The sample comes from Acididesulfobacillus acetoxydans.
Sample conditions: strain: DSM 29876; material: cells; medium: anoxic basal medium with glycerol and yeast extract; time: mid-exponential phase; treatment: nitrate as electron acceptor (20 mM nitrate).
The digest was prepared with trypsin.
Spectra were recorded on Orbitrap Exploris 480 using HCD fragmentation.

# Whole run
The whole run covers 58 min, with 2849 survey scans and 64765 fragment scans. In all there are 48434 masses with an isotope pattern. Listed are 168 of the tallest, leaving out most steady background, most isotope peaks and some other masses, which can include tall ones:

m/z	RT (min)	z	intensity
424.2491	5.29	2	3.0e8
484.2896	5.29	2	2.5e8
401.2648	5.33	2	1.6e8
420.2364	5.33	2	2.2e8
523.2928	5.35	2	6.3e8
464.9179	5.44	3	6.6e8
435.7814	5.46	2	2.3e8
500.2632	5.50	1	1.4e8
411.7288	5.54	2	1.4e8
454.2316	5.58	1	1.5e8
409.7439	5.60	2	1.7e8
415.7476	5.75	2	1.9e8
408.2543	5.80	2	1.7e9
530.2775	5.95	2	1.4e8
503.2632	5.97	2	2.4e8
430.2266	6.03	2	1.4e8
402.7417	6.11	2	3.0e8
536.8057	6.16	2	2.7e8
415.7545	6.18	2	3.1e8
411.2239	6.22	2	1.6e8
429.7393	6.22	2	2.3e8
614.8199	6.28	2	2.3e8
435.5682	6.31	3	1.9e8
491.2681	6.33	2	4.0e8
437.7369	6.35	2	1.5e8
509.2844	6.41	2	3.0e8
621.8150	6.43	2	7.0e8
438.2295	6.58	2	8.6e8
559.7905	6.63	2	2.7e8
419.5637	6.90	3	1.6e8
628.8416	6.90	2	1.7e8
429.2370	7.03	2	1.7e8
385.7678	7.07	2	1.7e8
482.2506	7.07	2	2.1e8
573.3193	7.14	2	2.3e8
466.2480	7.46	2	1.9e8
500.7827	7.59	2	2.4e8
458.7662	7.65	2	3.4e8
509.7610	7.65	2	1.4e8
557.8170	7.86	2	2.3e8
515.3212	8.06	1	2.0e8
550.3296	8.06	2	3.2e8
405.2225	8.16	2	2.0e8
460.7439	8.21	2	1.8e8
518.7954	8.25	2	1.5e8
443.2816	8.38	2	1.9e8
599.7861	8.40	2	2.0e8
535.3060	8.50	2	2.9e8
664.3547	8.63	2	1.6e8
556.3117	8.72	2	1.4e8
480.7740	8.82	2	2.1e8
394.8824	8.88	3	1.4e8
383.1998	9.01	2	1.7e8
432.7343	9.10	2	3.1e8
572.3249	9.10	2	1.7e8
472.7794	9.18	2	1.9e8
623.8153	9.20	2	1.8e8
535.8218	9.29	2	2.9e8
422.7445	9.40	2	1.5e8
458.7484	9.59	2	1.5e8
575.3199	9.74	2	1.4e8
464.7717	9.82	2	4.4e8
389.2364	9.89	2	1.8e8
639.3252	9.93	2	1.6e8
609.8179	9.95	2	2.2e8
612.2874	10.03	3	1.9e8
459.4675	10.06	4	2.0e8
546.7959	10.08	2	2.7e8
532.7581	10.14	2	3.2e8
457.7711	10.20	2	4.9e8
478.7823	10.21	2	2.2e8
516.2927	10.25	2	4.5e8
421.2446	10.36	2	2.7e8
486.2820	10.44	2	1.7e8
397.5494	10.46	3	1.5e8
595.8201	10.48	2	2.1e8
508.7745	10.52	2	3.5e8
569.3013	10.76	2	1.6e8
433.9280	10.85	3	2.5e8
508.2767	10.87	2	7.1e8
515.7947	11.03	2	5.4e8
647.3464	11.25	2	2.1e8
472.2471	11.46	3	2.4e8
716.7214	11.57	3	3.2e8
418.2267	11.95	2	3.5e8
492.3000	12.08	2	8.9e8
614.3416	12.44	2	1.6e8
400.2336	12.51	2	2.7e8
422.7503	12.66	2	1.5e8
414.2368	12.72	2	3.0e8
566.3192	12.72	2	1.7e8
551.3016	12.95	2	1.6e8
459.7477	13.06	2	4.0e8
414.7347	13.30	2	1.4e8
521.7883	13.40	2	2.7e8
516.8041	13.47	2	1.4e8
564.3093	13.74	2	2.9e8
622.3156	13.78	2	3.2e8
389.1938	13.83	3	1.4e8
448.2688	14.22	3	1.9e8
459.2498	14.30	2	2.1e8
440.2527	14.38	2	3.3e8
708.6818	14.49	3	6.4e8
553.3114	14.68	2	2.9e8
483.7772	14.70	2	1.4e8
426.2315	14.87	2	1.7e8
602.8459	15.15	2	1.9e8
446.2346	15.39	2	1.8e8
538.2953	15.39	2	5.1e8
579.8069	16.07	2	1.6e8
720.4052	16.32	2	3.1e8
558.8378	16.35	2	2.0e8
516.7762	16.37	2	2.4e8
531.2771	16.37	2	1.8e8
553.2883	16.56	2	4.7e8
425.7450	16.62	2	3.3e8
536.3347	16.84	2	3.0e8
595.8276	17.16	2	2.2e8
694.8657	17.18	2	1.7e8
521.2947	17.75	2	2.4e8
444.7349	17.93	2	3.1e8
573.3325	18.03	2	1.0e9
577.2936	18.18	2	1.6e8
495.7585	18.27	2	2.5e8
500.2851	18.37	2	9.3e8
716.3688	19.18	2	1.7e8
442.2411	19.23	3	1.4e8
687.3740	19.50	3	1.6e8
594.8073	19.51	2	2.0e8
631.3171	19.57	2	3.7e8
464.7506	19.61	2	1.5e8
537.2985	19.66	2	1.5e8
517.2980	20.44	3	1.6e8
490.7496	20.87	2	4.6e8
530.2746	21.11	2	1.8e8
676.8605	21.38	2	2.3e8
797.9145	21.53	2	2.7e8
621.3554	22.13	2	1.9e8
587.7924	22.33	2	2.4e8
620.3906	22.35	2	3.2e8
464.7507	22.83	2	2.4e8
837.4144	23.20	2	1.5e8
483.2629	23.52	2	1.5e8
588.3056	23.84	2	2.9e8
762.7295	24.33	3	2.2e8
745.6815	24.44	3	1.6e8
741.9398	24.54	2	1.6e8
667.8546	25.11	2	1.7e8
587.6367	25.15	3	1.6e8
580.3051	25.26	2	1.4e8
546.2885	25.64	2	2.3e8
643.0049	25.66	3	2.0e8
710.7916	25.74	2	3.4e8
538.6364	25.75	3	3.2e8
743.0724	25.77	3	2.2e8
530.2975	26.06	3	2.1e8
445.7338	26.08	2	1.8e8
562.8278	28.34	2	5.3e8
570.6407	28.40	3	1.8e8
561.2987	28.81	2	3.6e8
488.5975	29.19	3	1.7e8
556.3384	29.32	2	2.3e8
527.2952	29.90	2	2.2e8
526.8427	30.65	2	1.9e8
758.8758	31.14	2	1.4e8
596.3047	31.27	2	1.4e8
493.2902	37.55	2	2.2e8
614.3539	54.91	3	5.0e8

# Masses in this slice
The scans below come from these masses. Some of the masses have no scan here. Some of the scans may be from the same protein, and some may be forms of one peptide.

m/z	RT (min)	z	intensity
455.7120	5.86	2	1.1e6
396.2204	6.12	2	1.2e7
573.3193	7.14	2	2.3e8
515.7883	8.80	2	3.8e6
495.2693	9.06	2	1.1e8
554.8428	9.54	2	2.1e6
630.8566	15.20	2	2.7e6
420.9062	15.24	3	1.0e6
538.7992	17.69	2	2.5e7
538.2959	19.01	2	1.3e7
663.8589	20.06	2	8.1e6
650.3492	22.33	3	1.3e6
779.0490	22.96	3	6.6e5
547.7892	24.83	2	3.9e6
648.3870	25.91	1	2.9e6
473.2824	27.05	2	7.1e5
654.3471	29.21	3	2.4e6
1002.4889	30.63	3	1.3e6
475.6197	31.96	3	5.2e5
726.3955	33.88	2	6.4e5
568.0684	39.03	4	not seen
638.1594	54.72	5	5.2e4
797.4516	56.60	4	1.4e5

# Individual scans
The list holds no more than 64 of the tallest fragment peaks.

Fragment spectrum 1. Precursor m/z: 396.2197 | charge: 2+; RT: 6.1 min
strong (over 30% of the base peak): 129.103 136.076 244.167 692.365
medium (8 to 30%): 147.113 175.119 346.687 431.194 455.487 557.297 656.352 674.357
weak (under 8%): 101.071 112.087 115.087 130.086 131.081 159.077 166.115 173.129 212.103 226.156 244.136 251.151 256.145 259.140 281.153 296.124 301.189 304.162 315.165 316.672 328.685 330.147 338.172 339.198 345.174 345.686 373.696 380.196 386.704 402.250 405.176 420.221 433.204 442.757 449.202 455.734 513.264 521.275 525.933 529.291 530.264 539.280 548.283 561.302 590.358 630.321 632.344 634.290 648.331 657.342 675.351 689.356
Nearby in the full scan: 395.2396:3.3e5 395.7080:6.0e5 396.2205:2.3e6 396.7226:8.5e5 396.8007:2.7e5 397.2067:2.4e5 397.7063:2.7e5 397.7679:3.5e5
Fragment ions: y1 = 147.11 | y2 = 244.17 | y6 = 692.37 | y6++ = 346.69 | y1-H2O = 129.10 | y1-NH3 = 130.09 | y2-H2O = 226.16 | y6-H2O = 674.36 | y6-NH3++ = 338.17 | b5-H2O = 530.26 | int. YTTT[-18.0106] = 449.20 | Y immonium = 136.08
Best hit: VYTTT[-18.0106]PK - 30%; alternatively VYT[-18.0106]TTPK - 30%; alternatively VYTT[-18.0106]TPK - 30%
Protein: Small ribosomal subunit protein uS12 (rpsL, A0A8S0XAM9)

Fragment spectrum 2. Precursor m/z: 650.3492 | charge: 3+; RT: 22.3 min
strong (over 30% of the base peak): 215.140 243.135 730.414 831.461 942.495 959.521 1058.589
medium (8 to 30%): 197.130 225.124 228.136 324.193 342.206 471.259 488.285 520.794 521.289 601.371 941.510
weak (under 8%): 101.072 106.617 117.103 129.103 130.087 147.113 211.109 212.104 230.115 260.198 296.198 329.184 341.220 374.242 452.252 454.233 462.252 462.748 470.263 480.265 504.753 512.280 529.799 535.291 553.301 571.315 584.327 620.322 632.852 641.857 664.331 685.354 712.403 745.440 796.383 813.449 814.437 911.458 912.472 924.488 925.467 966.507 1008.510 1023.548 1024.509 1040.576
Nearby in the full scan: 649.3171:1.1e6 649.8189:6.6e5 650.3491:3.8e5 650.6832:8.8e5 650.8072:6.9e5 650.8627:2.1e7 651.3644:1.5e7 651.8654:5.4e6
Fragment ions: y1 = 147.11 | y8 = 966.51 | b5++ = 243.14 | y1-H2O = 129.10 | y1-NH3 = 130.09 | Q immonium = 101.07
Best hit: KSTAPALQWGYNSLERK - 50%; alternatively none of these - 50%
Protein: Small ribosomal subunit protein uS12 (rpsL, A0A8S0XAM9), if the peptide is right
Likely co-fragmented peptide: EIVQTEINNLK/2 at m/z 650.86, with y2 = 260.20 | y3 = 374.24 | b4 = 470.26 | y4 = 488.29 | y5 = 601.37 | y6 = 730.41 | y7 = 831.46 | y8 = 959.52 | y9 = 1058.59

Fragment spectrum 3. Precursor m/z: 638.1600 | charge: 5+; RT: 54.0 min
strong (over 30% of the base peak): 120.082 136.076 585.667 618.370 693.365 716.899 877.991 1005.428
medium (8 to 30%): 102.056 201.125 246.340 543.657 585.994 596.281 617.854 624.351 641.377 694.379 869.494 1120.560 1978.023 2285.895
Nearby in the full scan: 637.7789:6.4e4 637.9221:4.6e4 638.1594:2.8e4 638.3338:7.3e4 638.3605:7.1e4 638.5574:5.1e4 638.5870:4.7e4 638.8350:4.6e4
Fragment ions: y16++ = 877.99 | y16+++ = 585.67 | b6 = 641.38 | b8 = 869.49 | b13++ = 716.90 | b2-NH3++ = 120.08 | b6-NH3 = 624.35 | int. VT = 201.13 | E immonium = 102.06 | Y immonium = 136.08
Best hit: VRLTNGVEVTSYIPGIGHNLQEHSVVLVR - 60%; alternatively none of these - 40%
Protein: Small ribosomal subunit protein uS12 (rpsL, A0A8S0XAM9), if the peptide is right

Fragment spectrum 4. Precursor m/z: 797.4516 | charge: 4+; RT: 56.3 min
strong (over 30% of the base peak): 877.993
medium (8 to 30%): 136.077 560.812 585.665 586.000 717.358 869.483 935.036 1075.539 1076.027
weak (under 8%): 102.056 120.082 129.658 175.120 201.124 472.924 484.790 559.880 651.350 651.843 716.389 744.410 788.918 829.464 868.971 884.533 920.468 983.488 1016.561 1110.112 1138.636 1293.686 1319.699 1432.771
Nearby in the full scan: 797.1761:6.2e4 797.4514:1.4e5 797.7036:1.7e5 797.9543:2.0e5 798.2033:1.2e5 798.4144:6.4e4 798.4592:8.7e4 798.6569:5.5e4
Fragment ions: y1 = 175.12 | y13++ = 744.41 | y15++ = 829.46 | y16++ = 877.99 | y16+++ = 585.67 | y20++ = 1110.11 | b8 = 869.48 | b12 = 1319.70 | b13 = 1432.77 | y16-H2O++ = 868.97 | y24-NH3++ = 1293.69 | b11-H2O = 1138.64 | b12-H2O++ = 651.35 | b12-NH3++ = 651.84 | int. VT = 201.12 | E immonium = 102.06 | Y immonium = 136.08 | y16+++ isotope = 586.00
Best hit: VRLTNGVEVTSYIPGIGHNLQEHSVVLVR - 90%
Protein: Small ribosomal subunit protein uS12 (rpsL, A0A8S0XAM9)

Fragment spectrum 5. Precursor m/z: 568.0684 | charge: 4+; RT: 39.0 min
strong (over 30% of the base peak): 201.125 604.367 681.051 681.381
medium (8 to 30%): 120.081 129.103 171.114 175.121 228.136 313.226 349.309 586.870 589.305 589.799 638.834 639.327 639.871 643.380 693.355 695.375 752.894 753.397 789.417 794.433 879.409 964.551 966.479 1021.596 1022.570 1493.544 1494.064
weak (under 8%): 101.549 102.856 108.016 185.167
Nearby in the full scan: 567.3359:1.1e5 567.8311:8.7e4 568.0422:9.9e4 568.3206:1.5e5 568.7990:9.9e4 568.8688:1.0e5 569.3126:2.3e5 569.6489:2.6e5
Fragment ions: no assignments
Best hit: no reliable match

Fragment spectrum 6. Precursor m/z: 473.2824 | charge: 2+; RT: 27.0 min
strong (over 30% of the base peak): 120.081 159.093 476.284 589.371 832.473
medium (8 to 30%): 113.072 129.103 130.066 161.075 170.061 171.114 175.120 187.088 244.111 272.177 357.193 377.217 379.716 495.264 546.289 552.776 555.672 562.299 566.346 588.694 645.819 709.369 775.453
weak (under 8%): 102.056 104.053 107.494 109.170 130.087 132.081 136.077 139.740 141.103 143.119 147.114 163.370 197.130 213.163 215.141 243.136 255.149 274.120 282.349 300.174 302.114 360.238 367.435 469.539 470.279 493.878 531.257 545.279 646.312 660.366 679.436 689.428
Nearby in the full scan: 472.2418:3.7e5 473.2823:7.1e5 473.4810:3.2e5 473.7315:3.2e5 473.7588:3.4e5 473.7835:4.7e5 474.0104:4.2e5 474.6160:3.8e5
Fragment ions: y1 = 175.12 | y3 = 377.22 | y4 = 476.28 | y5 = 589.37 | y6 = 775.45 | y7 = 832.47 | b2 = 171.11 | b3 = 357.19 | b4 = 470.28 | y6-NH3++ = 379.72 | a2 = 143.12 | int. LV = 213.16 | int. GW = 244.11 | int. WL-CO = 272.18 | int. WL = 300.17 | W immonium = 159.09
Best hit: IGWLVTTR - 99%
Protein: Binding-protein-dependent transport system inner membrane component (DEACI_1308, A0A8S0Y2D3)
Likely co-fragmented peptide: VVRPNIEEFVFSDGRK/4 at m/z 473.76, with y1 = 147.11 | y3 = 360.24 | y5 = 562.30 | b5 = 566.35 | y6 = 709.37

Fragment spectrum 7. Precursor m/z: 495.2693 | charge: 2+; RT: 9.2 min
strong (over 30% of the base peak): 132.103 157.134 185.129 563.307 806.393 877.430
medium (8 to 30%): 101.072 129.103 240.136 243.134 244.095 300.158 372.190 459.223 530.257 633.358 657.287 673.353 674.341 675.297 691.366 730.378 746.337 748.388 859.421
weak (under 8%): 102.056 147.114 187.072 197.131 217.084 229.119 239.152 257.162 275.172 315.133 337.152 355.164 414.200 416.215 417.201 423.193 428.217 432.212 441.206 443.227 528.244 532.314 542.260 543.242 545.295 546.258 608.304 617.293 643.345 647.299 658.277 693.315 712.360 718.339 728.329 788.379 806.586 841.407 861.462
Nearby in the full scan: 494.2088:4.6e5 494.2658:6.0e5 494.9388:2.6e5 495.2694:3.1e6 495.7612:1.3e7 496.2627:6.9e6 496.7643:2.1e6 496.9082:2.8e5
Fragment ions: y1 = 147.11 | y2 = 275.17 | y5 = 532.31 | y6 = 633.36 | y7 = 748.39 | y8 = 861.46 | y1-H2O = 129.10 | y2-H2O = 257.16 | y7-H2O = 730.38 | a2 = 101.07
Best hit: GALDTTGVQK - 90%
Protein: Small ribosomal subunit protein uS12 (rpsL, A0A8S0XAM9)

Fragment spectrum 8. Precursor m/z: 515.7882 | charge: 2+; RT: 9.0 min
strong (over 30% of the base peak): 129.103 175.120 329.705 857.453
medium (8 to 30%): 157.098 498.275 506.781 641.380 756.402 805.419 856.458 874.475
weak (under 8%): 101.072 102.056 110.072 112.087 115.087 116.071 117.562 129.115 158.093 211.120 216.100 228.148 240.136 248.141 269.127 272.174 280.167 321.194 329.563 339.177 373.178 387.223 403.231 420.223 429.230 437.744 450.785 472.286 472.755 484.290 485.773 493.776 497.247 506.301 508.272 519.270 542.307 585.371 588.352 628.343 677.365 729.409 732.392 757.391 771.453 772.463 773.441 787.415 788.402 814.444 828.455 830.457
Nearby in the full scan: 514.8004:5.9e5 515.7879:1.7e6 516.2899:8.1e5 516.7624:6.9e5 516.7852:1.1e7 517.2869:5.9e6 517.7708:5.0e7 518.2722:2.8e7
Fragment ions: y1 = 175.12 | y3 = 403.23 | y4++ = 280.17 | y5++ = 329.71 | y6 = 773.44 | y6++ = 387.22 | y7 = 874.48 | y7++ = 437.74 | b2 = 157.10 | b4 = 373.18 | b6 = 628.34 | b8 = 856.46 | y1-NH3 = 158.09 | y4-NH3 = 542.31 | y5-NH3 = 641.38 | y5-NH3++ = 321.19 | y6-NH3 = 756.40 | y7-NH3 = 857.45 | y7-NH3++ = 429.23 | b3-H2O = 240.14 | b8-NH3++ = 420.22 | a2 = 129.10 | precursor-H2O++ = 506.78 | int. VRVE = 484.29 | E immonium = 102.06 | R-NH3 immonium = 112.09 | R immonium = 129.12
Best hit: GVTDVRVER - 99%
Protein: 1-deoxy-D-xylulose-5-phosphate synthase (dxs, A0A8S0WGR8)
Likely co-fragmented peptide: ARQYPLER/2 at m/z 516.79, with b2 = 228.15 | b4 = 519.27 | y5 = 677.37 | b6 = 729.41 | y6 = 805.42

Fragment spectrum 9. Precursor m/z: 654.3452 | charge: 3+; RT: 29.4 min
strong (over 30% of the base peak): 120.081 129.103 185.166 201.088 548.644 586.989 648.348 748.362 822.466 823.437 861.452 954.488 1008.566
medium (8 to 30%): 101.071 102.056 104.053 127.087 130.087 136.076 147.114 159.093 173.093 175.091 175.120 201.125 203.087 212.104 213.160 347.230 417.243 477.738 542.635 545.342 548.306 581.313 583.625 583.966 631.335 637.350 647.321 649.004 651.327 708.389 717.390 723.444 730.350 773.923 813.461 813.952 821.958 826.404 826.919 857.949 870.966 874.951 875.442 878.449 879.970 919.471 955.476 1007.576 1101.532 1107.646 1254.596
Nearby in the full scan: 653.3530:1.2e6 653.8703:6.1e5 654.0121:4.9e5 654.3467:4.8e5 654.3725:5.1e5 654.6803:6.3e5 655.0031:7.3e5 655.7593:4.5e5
Fragment ions: y1 = 175.12 | y3 = 417.24 | y14++ = 826.40 | y15++ = 874.95 | y15+++ = 583.63 | b2 = 213.16 | a2 = 185.17 | precursor-H2O+++ = 648.35 | E immonium = 102.06 | M immonium = 104.05 | F immonium = 120.08
Best hit: VIPNLTFMAAKDENELR - 90%
Protein: 1-deoxy-D-xylulose-5-phosphate synthase (dxs, A0A8S0WGR8)
Likely co-fragmented peptide: FDRDLTLFMDYKAAQK/3 at m/z 654.67, with y1 = 147.11 | y5 = 545.34 | b5 = 647.32 | b6 = 748.36 | y7 = 823.44 | b7 = 861.45

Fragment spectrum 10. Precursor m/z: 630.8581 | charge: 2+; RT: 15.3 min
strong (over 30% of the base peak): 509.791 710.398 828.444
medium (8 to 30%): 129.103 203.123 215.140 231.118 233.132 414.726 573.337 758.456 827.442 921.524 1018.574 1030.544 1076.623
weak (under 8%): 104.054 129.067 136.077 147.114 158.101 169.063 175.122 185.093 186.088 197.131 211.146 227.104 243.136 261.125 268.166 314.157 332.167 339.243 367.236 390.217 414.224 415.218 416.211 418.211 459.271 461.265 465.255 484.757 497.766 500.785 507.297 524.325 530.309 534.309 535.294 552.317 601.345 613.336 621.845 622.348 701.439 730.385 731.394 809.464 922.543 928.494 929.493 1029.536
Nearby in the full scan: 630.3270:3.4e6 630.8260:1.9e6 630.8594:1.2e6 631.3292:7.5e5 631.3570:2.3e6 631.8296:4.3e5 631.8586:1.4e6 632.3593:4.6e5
Fragment ions: y1 = 175.12 | y5 = 573.34 | y6 = 701.44 | y7 = 758.46 | y8 = 921.52 | y8++ = 461.27 | y9 = 1018.57 | y9++ = 509.79 | b2 = 243.14 | y9-H2O++ = 500.79 | a2 = 215.14 | precursor-H2O++ = 621.85 | precursor-NH3++ = 622.35 | Y immonium = 136.08
Best hit: EIPYGKGEVLR - 99%
Protein: 1-deoxy-D-xylulose-5-phosphate synthase (dxs, A0A8S0WGR8)
Likely co-fragmented peptide: MVTTPEAAAAAAR/2 at m/z 630.33, with b2 = 231.12 | b3 = 332.17 | y5 = 459.27 | y6 = 530.31 | y7 = 601.35 | y8 = 730.39 | y9 = 827.44 | y10 = 928.49 | y11 = 1029.54

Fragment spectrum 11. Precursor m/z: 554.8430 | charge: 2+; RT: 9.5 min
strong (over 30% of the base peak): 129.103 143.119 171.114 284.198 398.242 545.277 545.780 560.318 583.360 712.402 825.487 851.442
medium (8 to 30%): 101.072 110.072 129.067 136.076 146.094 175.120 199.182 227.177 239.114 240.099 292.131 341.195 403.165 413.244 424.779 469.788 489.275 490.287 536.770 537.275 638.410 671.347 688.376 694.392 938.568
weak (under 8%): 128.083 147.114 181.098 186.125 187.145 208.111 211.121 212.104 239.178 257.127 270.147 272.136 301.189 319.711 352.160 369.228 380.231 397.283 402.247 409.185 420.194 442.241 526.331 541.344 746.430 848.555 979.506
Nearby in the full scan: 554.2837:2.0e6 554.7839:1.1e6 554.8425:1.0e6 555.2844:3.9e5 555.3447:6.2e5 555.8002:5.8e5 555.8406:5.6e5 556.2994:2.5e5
Fragment ions: y1 = 147.11 | y3 = 301.19 | y4 = 398.24 | y6 = 583.36 | y7 = 712.40 | y8 = 825.49 | y8++ = 413.24 | y9 = 938.57 | y9++ = 469.79 | b2 = 171.11 | b3 = 284.20 | b4 = 397.28 | b5 = 526.33 | y1-H2O = 129.10 | y2-H2O = 186.13 | y4-H2O = 380.23 | y7-H2O = 694.39 | a2 = 143.12 | int. II-CO = 199.18 | int. II = 227.18
Best hit: AVIIEGKPPGK - 99%
Protein: Aldehyde ferredoxin oxidoreductase (DEACI_1412, A0A8S0WN67)
Likely co-fragmented peptide: QQYQASLNR/2 at m/z 554.28, with y1 = 175.12 | b2 = 257.13 | y3 = 402.25 | y5 = 560.32 | y6 = 688.38 | y7 = 851.44 | y8 = 979.51

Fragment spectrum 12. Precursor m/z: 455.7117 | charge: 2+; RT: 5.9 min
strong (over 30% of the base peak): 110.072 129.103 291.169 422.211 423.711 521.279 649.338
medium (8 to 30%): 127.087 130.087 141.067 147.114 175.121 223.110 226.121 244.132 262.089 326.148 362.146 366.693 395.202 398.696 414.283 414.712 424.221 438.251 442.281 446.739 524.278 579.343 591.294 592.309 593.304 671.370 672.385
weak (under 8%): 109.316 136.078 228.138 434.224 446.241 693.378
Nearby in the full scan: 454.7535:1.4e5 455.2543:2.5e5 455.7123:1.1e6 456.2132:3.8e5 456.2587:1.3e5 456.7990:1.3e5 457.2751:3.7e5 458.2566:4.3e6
Fragment ions: y1 = 147.11 | y3 = 291.17 | y4 = 422.21 | y5 = 521.28 | y6 = 592.31 | y7 = 649.34 | y8++ = 398.70 | b3 = 262.09 | y1-H2O = 129.10 | y1-NH3 = 130.09 | y8-CH4SO++ = 366.69 | b5-CH4SO = 326.15 | precursor-CH4SO++ = 423.71 | int. GAV = 228.14
Best hit: GGM[+15.9949]GAVMGSK - 99%
Protein: Aldehyde ferredoxin oxidoreductase (DEACI_1412, A0A8S0WN67)

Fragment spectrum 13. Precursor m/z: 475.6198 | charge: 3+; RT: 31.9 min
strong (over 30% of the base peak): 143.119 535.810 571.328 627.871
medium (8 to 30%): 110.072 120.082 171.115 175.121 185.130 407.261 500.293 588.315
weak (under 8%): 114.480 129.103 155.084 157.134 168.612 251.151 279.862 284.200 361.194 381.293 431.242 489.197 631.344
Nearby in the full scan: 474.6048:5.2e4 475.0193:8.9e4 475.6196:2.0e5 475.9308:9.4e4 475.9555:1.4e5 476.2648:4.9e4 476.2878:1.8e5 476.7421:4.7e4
Fragment ions: y1 = 175.12 | y4 = 431.24 | y7++ = 407.26 | y9++ = 500.29 | y10++ = 535.81 | y11++ = 571.33 | y12++ = 627.87 | b2 = 171.12 | b3 = 284.20 | a2 = 143.12 | int. LA-CO = 157.13 | int. LA = 185.13
Best hit: GILAAADRLLGQAR - 99%
Protein: 1-deoxy-D-xylulose-5-phosphate synthase (dxs, A0A8S0WGR8)

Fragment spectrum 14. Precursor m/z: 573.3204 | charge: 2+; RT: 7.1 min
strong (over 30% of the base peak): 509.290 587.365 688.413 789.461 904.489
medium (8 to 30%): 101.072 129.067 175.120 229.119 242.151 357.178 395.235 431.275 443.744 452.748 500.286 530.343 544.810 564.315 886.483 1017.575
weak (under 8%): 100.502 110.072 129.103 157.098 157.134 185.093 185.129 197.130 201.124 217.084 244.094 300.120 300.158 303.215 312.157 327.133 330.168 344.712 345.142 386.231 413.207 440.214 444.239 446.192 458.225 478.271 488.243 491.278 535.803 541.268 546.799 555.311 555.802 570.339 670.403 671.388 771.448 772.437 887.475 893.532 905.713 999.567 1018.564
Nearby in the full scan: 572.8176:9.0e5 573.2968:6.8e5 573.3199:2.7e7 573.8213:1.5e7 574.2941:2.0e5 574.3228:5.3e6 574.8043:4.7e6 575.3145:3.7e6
Compared with scan 7, the neutral mass is about 156.10 Da heavier. Moved by the same mass: scan 7's y1 to 303.22 (y2 here), y2 to 431.28 (y3 here), y5 to 688.41 (y6 here), y6 to 789.46 (y7 here), y7 to 904.49 (y8 here).
Fragment ions: y1 = 175.12 | y2 = 303.22 | y3 = 431.28 | y4 = 530.34 | y5 = 587.37 | y6 = 688.41 | y6++ = 344.71 | y7 = 789.46 | y7++ = 395.24 | y8 = 904.49 | y8++ = 452.75 | y9 = 1017.58 | y9++ = 509.29 | y10++ = 544.81 | b2 = 129.07 | b3 = 242.15 | b4 = 357.18 | b5 = 458.23 | y5-NH3 = 570.34 | y6-H2O = 670.40 | y6-NH3 = 671.39 | y7-H2O = 771.45 | y7-NH3 = 772.44 | y7-H2O++ = 386.23 | y8-H2O = 886.48 | y8-H2O++ = 443.74 | y8-NH3++ = 444.24 | y9-H2O = 999.57 | y9-H2O++ = 500.29 | y10-H2O++ = 535.80 | b5-H2O = 440.21 | b6-H2O = 541.27 | a2 = 101.07 | precursor-H2O++ = 564.32 | int. GV-CO = 129.10 | int. GV = 157.10 | int. AL-CO = 157.13 | int. AL = 185.13 | int. LD-CO = 201.12 | int. DT = 217.08 | int. LD = 229.12 | int. ALD = 300.16 | int. LDT-H2O = 312.16 | int. LDT = 330.17
Best hit: GALDTTGVQKR - 99%
Protein: Small ribosomal subunit protein uS12 (rpsL, A0A8S0XAM9)

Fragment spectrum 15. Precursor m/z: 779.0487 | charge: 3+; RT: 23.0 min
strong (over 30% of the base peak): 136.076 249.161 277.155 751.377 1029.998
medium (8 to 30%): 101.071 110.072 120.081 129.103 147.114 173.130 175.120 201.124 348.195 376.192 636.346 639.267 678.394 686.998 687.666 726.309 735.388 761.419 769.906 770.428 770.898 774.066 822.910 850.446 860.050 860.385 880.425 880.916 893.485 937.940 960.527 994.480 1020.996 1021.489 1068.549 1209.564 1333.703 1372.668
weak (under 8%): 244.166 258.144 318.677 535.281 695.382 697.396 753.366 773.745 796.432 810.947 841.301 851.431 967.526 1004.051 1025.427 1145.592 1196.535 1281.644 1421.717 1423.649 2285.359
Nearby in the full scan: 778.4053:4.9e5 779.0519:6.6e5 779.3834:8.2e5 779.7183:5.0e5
Fragment ions: y1 = 175.12 | y5 = 636.35 | y5++ = 318.68 | y6 = 751.38 | y6++ = 376.19 | y7 = 850.45 | y12 = 1333.70 | y15++ = 822.91 | y16++ = 880.43 | y17++ = 937.94 | y18++ = 994.48 | y19++ = 1030.00 | y19+++ = 687.00 | b2 = 277.16 | b3 = 348.20 | y19-H2O++ = 1021.00 | y19-NH3++ = 1021.49 | a2 = 249.16 | int. EK = 258.14 | H immonium = 110.07 | F immonium = 120.08 | Y immonium = 136.08
Best hit: YIAIDDSHSSGPELVN[+0.9840]GEKFR - 90%
Protein: Aldehyde ferredoxin oxidoreductase (DEACI_1412, A0A8S0WN67)

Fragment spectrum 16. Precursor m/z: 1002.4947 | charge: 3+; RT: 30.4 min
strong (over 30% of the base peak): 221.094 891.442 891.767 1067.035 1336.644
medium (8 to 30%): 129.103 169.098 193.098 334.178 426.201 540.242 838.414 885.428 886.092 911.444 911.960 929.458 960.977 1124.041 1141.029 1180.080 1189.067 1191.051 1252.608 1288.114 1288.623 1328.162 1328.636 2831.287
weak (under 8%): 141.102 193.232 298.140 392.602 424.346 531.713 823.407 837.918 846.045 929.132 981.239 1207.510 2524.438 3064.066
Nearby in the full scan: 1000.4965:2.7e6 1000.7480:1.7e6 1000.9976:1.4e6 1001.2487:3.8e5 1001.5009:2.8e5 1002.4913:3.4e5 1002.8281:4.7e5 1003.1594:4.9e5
Fragment ions: y15++ = 837.92 | y16++ = 911.44 | y17++ = 960.98 | y19++ = 1067.04 | y20++ = 1124.04 | y22++ = 1252.61 | y23++ = 1288.11 | y24++ = 1336.64 | y25+++ = 929.13 | b2 = 221.09 | b3 = 334.18 | y1-H2O = 129.10 | a2 = 193.10 | int. PAE = 298.14 | int. PAEQ = 426.20 | int. PAEQN = 540.24 | y15++ isotope = 838.41 | y25+++ isotope = 929.46 | y23++ isotope = 1288.62
Best hit: GYLPAEQNPDVFHGVGPFDRETGEVFK - 90%
Protein: 1-deoxy-D-xylulose-5-phosphate synthase (dxs, A0A8S0WGR8)

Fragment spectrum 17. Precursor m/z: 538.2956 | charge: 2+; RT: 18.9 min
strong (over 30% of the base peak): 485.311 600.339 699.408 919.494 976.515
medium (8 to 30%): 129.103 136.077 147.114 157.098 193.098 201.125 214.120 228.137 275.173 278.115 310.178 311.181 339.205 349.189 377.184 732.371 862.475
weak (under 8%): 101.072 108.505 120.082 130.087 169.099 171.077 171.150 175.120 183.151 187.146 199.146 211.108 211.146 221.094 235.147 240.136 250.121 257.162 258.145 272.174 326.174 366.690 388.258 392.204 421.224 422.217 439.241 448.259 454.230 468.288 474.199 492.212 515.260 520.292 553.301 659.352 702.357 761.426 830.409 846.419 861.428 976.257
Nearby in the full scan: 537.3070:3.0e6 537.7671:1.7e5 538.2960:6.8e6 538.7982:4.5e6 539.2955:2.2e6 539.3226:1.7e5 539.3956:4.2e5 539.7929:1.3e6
Fragment ions: y1 = 147.11 | y2 = 275.17 | y3 = 388.26 | y4 = 485.31 | y5 = 600.34 | y6 = 699.41 | y7 = 862.48 | y8 = 919.49 | y9 = 976.52 | b2 = 157.10 | b3 = 214.12 | b4 = 377.18 | y1-NH3 = 130.09 | y2-H2O = 257.16 | y2-NH3 = 258.15 | y4-NH3 = 468.29 | a2 = 129.10 | a4 = 349.19 | int. PL-CO = 183.15 | int. GY-CO = 193.10 | int. PL = 211.15 | int. GY = 221.09 | int. GGY = 278.12 | int. DPL = 326.17 | int. PLQ = 339.21 | int. DPLQ = 454.23 | Q immonium = 101.07 | Y immonium = 136.08
Best hit: VGGYVDPLQK - 99%
Protein: Aldehyde ferredoxin oxidoreductase (DEACI_1412, A0A8S0WN67)

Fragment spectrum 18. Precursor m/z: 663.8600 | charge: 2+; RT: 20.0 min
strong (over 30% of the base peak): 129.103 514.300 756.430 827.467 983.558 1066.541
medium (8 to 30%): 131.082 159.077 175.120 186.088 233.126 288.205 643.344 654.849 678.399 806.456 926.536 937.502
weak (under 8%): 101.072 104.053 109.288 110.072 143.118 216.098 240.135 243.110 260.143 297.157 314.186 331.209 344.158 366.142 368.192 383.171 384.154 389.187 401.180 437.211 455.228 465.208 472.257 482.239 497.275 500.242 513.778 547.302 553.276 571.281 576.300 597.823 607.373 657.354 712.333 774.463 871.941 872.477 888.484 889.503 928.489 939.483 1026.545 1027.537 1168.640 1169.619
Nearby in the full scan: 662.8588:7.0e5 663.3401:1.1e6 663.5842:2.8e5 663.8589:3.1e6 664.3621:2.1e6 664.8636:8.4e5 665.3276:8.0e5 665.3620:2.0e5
Fragment ions: y1 = 175.12 | y2 = 288.21 | y4 = 514.30 | y5 = 643.34 | y6 = 756.43 | y7 = 827.47 | y8 = 926.54 | y9 = 983.56 | y11 = 1168.64 | b2 = 159.08 | b3 = 216.10 | b4 = 344.16 | b5 = 401.18 | y4-NH3 = 497.28 | y10-H2O++ = 547.30 | b5-H2O = 383.17 | b5-NH3 = 384.15 | b6-H2O = 482.24 | b7-H2O = 553.28 | a2 = 131.08 | precursor-H2O++ = 654.85 | int. GQ = 186.09 | int. GQG = 243.11 | Q immonium = 101.07
Best hit: SAGQGVALEPELR - 99%
Protein: 1-deoxy-D-xylulose-5-phosphate synthase (dxs, A0A8S0WGR8)
Likely co-fragmented peptide: MKEMQAYIGVR/2 at m/z 663.34, with b2 = 260.14 | y3 = 331.21 | b3 = 389.19 | y6 = 678.40 | y7 = 806.46 | y8 = 937.50 | y9 = 1066.54

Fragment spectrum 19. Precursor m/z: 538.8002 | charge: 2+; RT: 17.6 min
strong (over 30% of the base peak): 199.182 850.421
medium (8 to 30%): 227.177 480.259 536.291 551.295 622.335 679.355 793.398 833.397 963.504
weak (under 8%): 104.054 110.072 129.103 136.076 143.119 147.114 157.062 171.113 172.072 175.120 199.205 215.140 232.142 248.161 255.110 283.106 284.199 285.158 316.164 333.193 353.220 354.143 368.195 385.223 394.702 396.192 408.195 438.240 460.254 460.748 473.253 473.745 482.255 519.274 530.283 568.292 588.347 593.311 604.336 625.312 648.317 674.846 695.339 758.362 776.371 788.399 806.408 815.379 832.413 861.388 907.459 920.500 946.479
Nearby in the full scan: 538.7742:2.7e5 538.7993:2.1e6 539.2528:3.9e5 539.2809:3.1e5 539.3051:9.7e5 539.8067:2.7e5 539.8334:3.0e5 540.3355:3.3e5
Fragment ions: y1 = 175.12 | y2 = 232.14 | y3 = 333.19 | y4 = 480.26 | y5 = 551.30 | y6 = 622.34 | y7 = 679.36 | y8 = 793.40 | y9 = 850.42 | y10 = 963.50 | y10++ = 482.26 | b2 = 227.18 | b3 = 284.20 | y3-NH3 = 316.16 | y8-NH3 = 776.37 | y9-H2O = 832.41 | y9-NH3 = 833.40 | y10-NH3 = 946.48 | y10-H2O++ = 473.25 | y10-NH3++ = 473.75 | b5-NH3 = 438.24 | a2 = 199.18 | precursor-NH3++ = 530.28 | int. LG-CO = 143.12 | int. LG = 171.11 | int. GN = 172.07 | int. LGN = 285.16
Best hit: ILGNGAAFTGR - 99%
Protein: Aldehyde ferredoxin oxidoreductase (DEACI_1412, A0A8S0WN67)

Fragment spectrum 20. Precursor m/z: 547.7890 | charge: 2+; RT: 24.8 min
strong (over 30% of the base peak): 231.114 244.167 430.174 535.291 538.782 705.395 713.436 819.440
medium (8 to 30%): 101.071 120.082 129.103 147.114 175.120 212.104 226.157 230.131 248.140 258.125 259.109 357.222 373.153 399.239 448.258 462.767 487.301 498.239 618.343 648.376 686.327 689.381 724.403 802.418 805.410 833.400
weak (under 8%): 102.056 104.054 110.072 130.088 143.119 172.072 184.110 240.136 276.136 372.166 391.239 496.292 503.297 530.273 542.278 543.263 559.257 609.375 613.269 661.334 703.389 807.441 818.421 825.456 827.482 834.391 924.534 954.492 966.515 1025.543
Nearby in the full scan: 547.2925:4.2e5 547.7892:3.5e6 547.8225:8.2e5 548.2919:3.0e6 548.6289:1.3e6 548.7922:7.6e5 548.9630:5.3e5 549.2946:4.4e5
Fragment ions: y1 = 147.11 | y2 = 244.17 | y3 = 391.24 | y4 = 448.26 | y5 = 535.29 | y6 = 648.38 | y7 = 705.40 | y8 = 819.44 | y9 = 966.52 | b2 = 276.14 | y1-H2O = 129.10 | y1-NH3 = 130.09 | y2-H2O = 226.16 | y8-NH3 = 802.42 | b2-H2O = 258.13 | b2-NH3 = 259.11 | b3-H2O = 372.17 | b3-NH3 = 373.15 | b4-NH3 = 430.17 | b5-H2O = 542.28 | b5-NH3 = 543.26 | b7-H2O = 686.33 | b8-H2O = 833.40 | b8-NH3 = 834.39 | a1 = 101.07 | a2 = 248.14 | precursor-H2O++ = 538.78 | int. NG = 172.07 | F immonium = 120.08
Best hit: QFNGLSGFPK - 99%
Protein: 1-deoxy-D-xylulose-5-phosphate synthase (dxs, A0A8S0WGR8)
Likely co-fragmented peptide: RIEPLDTEAMAQIR/3 at m/z 548.29, with y1 = 175.12 | b3 = 399.24 | y4 = 487.30 | b4 = 496.29 | b5 = 609.38 | y5 = 618.34 | y6 = 689.38 | b6 = 724.40 | y7 = 818.42 | b7 = 825.46 | b8 = 954.49

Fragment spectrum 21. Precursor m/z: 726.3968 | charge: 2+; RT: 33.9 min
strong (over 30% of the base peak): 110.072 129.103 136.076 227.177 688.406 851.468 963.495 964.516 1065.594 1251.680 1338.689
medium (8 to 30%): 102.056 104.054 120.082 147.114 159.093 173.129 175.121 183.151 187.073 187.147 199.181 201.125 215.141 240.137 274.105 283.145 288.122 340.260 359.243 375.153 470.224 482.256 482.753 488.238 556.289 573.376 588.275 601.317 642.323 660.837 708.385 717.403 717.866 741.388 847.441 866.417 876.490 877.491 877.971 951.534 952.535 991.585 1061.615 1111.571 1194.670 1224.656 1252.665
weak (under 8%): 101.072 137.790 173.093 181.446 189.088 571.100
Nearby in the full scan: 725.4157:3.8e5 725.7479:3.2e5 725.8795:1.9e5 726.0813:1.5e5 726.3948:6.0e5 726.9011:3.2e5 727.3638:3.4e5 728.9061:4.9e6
Fragment ions: y1 = 175.12 | y3 = 359.24 | y5 = 573.38 | y6 = 688.41 | y7 = 851.47 | y9 = 1065.59 | y11 = 1251.68 | y12 = 1338.69 | b2 = 201.13 | b5 = 488.24 | b6 = 601.32 | y12-H2O++ = 660.84 | b3-H2O = 240.14 | b5-H2O = 470.22 | a2 = 173.13 | int. SGE = 274.11 | int. GET = 288.12 | int. SGET = 375.15 | E immonium = 102.06 | Y immonium = 136.08
Best hit: ISGETLYDTILAR - 99%
Protein: Aldehyde ferredoxin oxidoreductase (DEACI_1412, A0A8S0WN67)

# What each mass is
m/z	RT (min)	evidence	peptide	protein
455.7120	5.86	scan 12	GGM[+15.9949]GAVMGSK	Aldehyde ferredoxin oxidoreductase (A0A8S0WN67)
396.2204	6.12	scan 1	VYTTT[-18.0106]PK (site uncertain)	rpsL
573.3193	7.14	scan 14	GALDTTGVQKR	rpsL
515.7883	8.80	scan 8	GVTDVRVER	dxs
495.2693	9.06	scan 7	GALDTTGVQK	rpsL
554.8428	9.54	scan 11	AVIIEGKPPGK	Aldehyde ferredoxin oxidoreductase (A0A8S0WN67)
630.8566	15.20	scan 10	EIPYGKGEVLR	dxs
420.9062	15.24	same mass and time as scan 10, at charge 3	EIPYGKGEVLR	dxs
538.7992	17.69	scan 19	ILGNGAAFTGR	Aldehyde ferredoxin oxidoreductase (A0A8S0WN67)
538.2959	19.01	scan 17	VGGYVDPLQK	Aldehyde ferredoxin oxidoreductase (A0A8S0WN67)
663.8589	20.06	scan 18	SAGQGVALEPELR	dxs
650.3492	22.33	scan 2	KSTAPALQWGYNSLERK (uncertain)	rpsL, if the peptide is right
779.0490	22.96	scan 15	YIAIDDSHSSGPELVN[+0.9840]GEKFR	Aldehyde ferredoxin oxidoreductase (A0A8S0WN67)
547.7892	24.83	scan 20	QFNGLSGFPK	dxs
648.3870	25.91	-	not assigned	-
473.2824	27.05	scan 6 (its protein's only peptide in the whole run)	IGWLVTTR	Binding-protein-dependent transport system inner membrane component (A0A8S0Y2D3) (rests on one peptide)
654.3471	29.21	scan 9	VIPNLTFMAAKDENELR	dxs
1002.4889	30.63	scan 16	GYLPAEQNPDVFHGVGPFDRETGEVFK	dxs
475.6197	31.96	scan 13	GILAAADRLLGQAR	dxs
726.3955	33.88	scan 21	ISGETLYDTILAR	Aldehyde ferredoxin oxidoreductase (A0A8S0WN67)
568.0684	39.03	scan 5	not assigned	-
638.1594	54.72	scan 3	VRLTNGVEVTSYIPGIGHNLQEHSVVLVR (uncertain)	rpsL, if the peptide is right
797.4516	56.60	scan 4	VRLTNGVEVTSYIPGIGHNLQEHSVVLVR	rpsL

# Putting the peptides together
- Scans 1, 4, 7 and 14: 4 peptides of Small ribosomal subunit protein uS12 (rpsL, A0A8S0XAM9). These scans cover residues 51-57, 69-97 and 114-124 of its 139 residues. Scans 2 and 3 may belong here too.
- Scans 8, 9, 10, 13, 16, 18 and 20: 7 peptides of 1-deoxy-D-xylulose-5-phosphate synthase (dxs, A0A8S0WGR8). These scans cover residues 93-102, 284-310, 438-454, 474-497, 578-586 and 611-624 of its 639 residues.
- Scans 11, 12, 15, 17, 19 and 21: 6 peptides of Aldehyde ferredoxin oxidoreductase (DEACI_1412, A0A8S0WN67). These scans cover residues 102-112, 185-194, 198-218, 272-284, 390-400 and 452-461 of its 573 residues.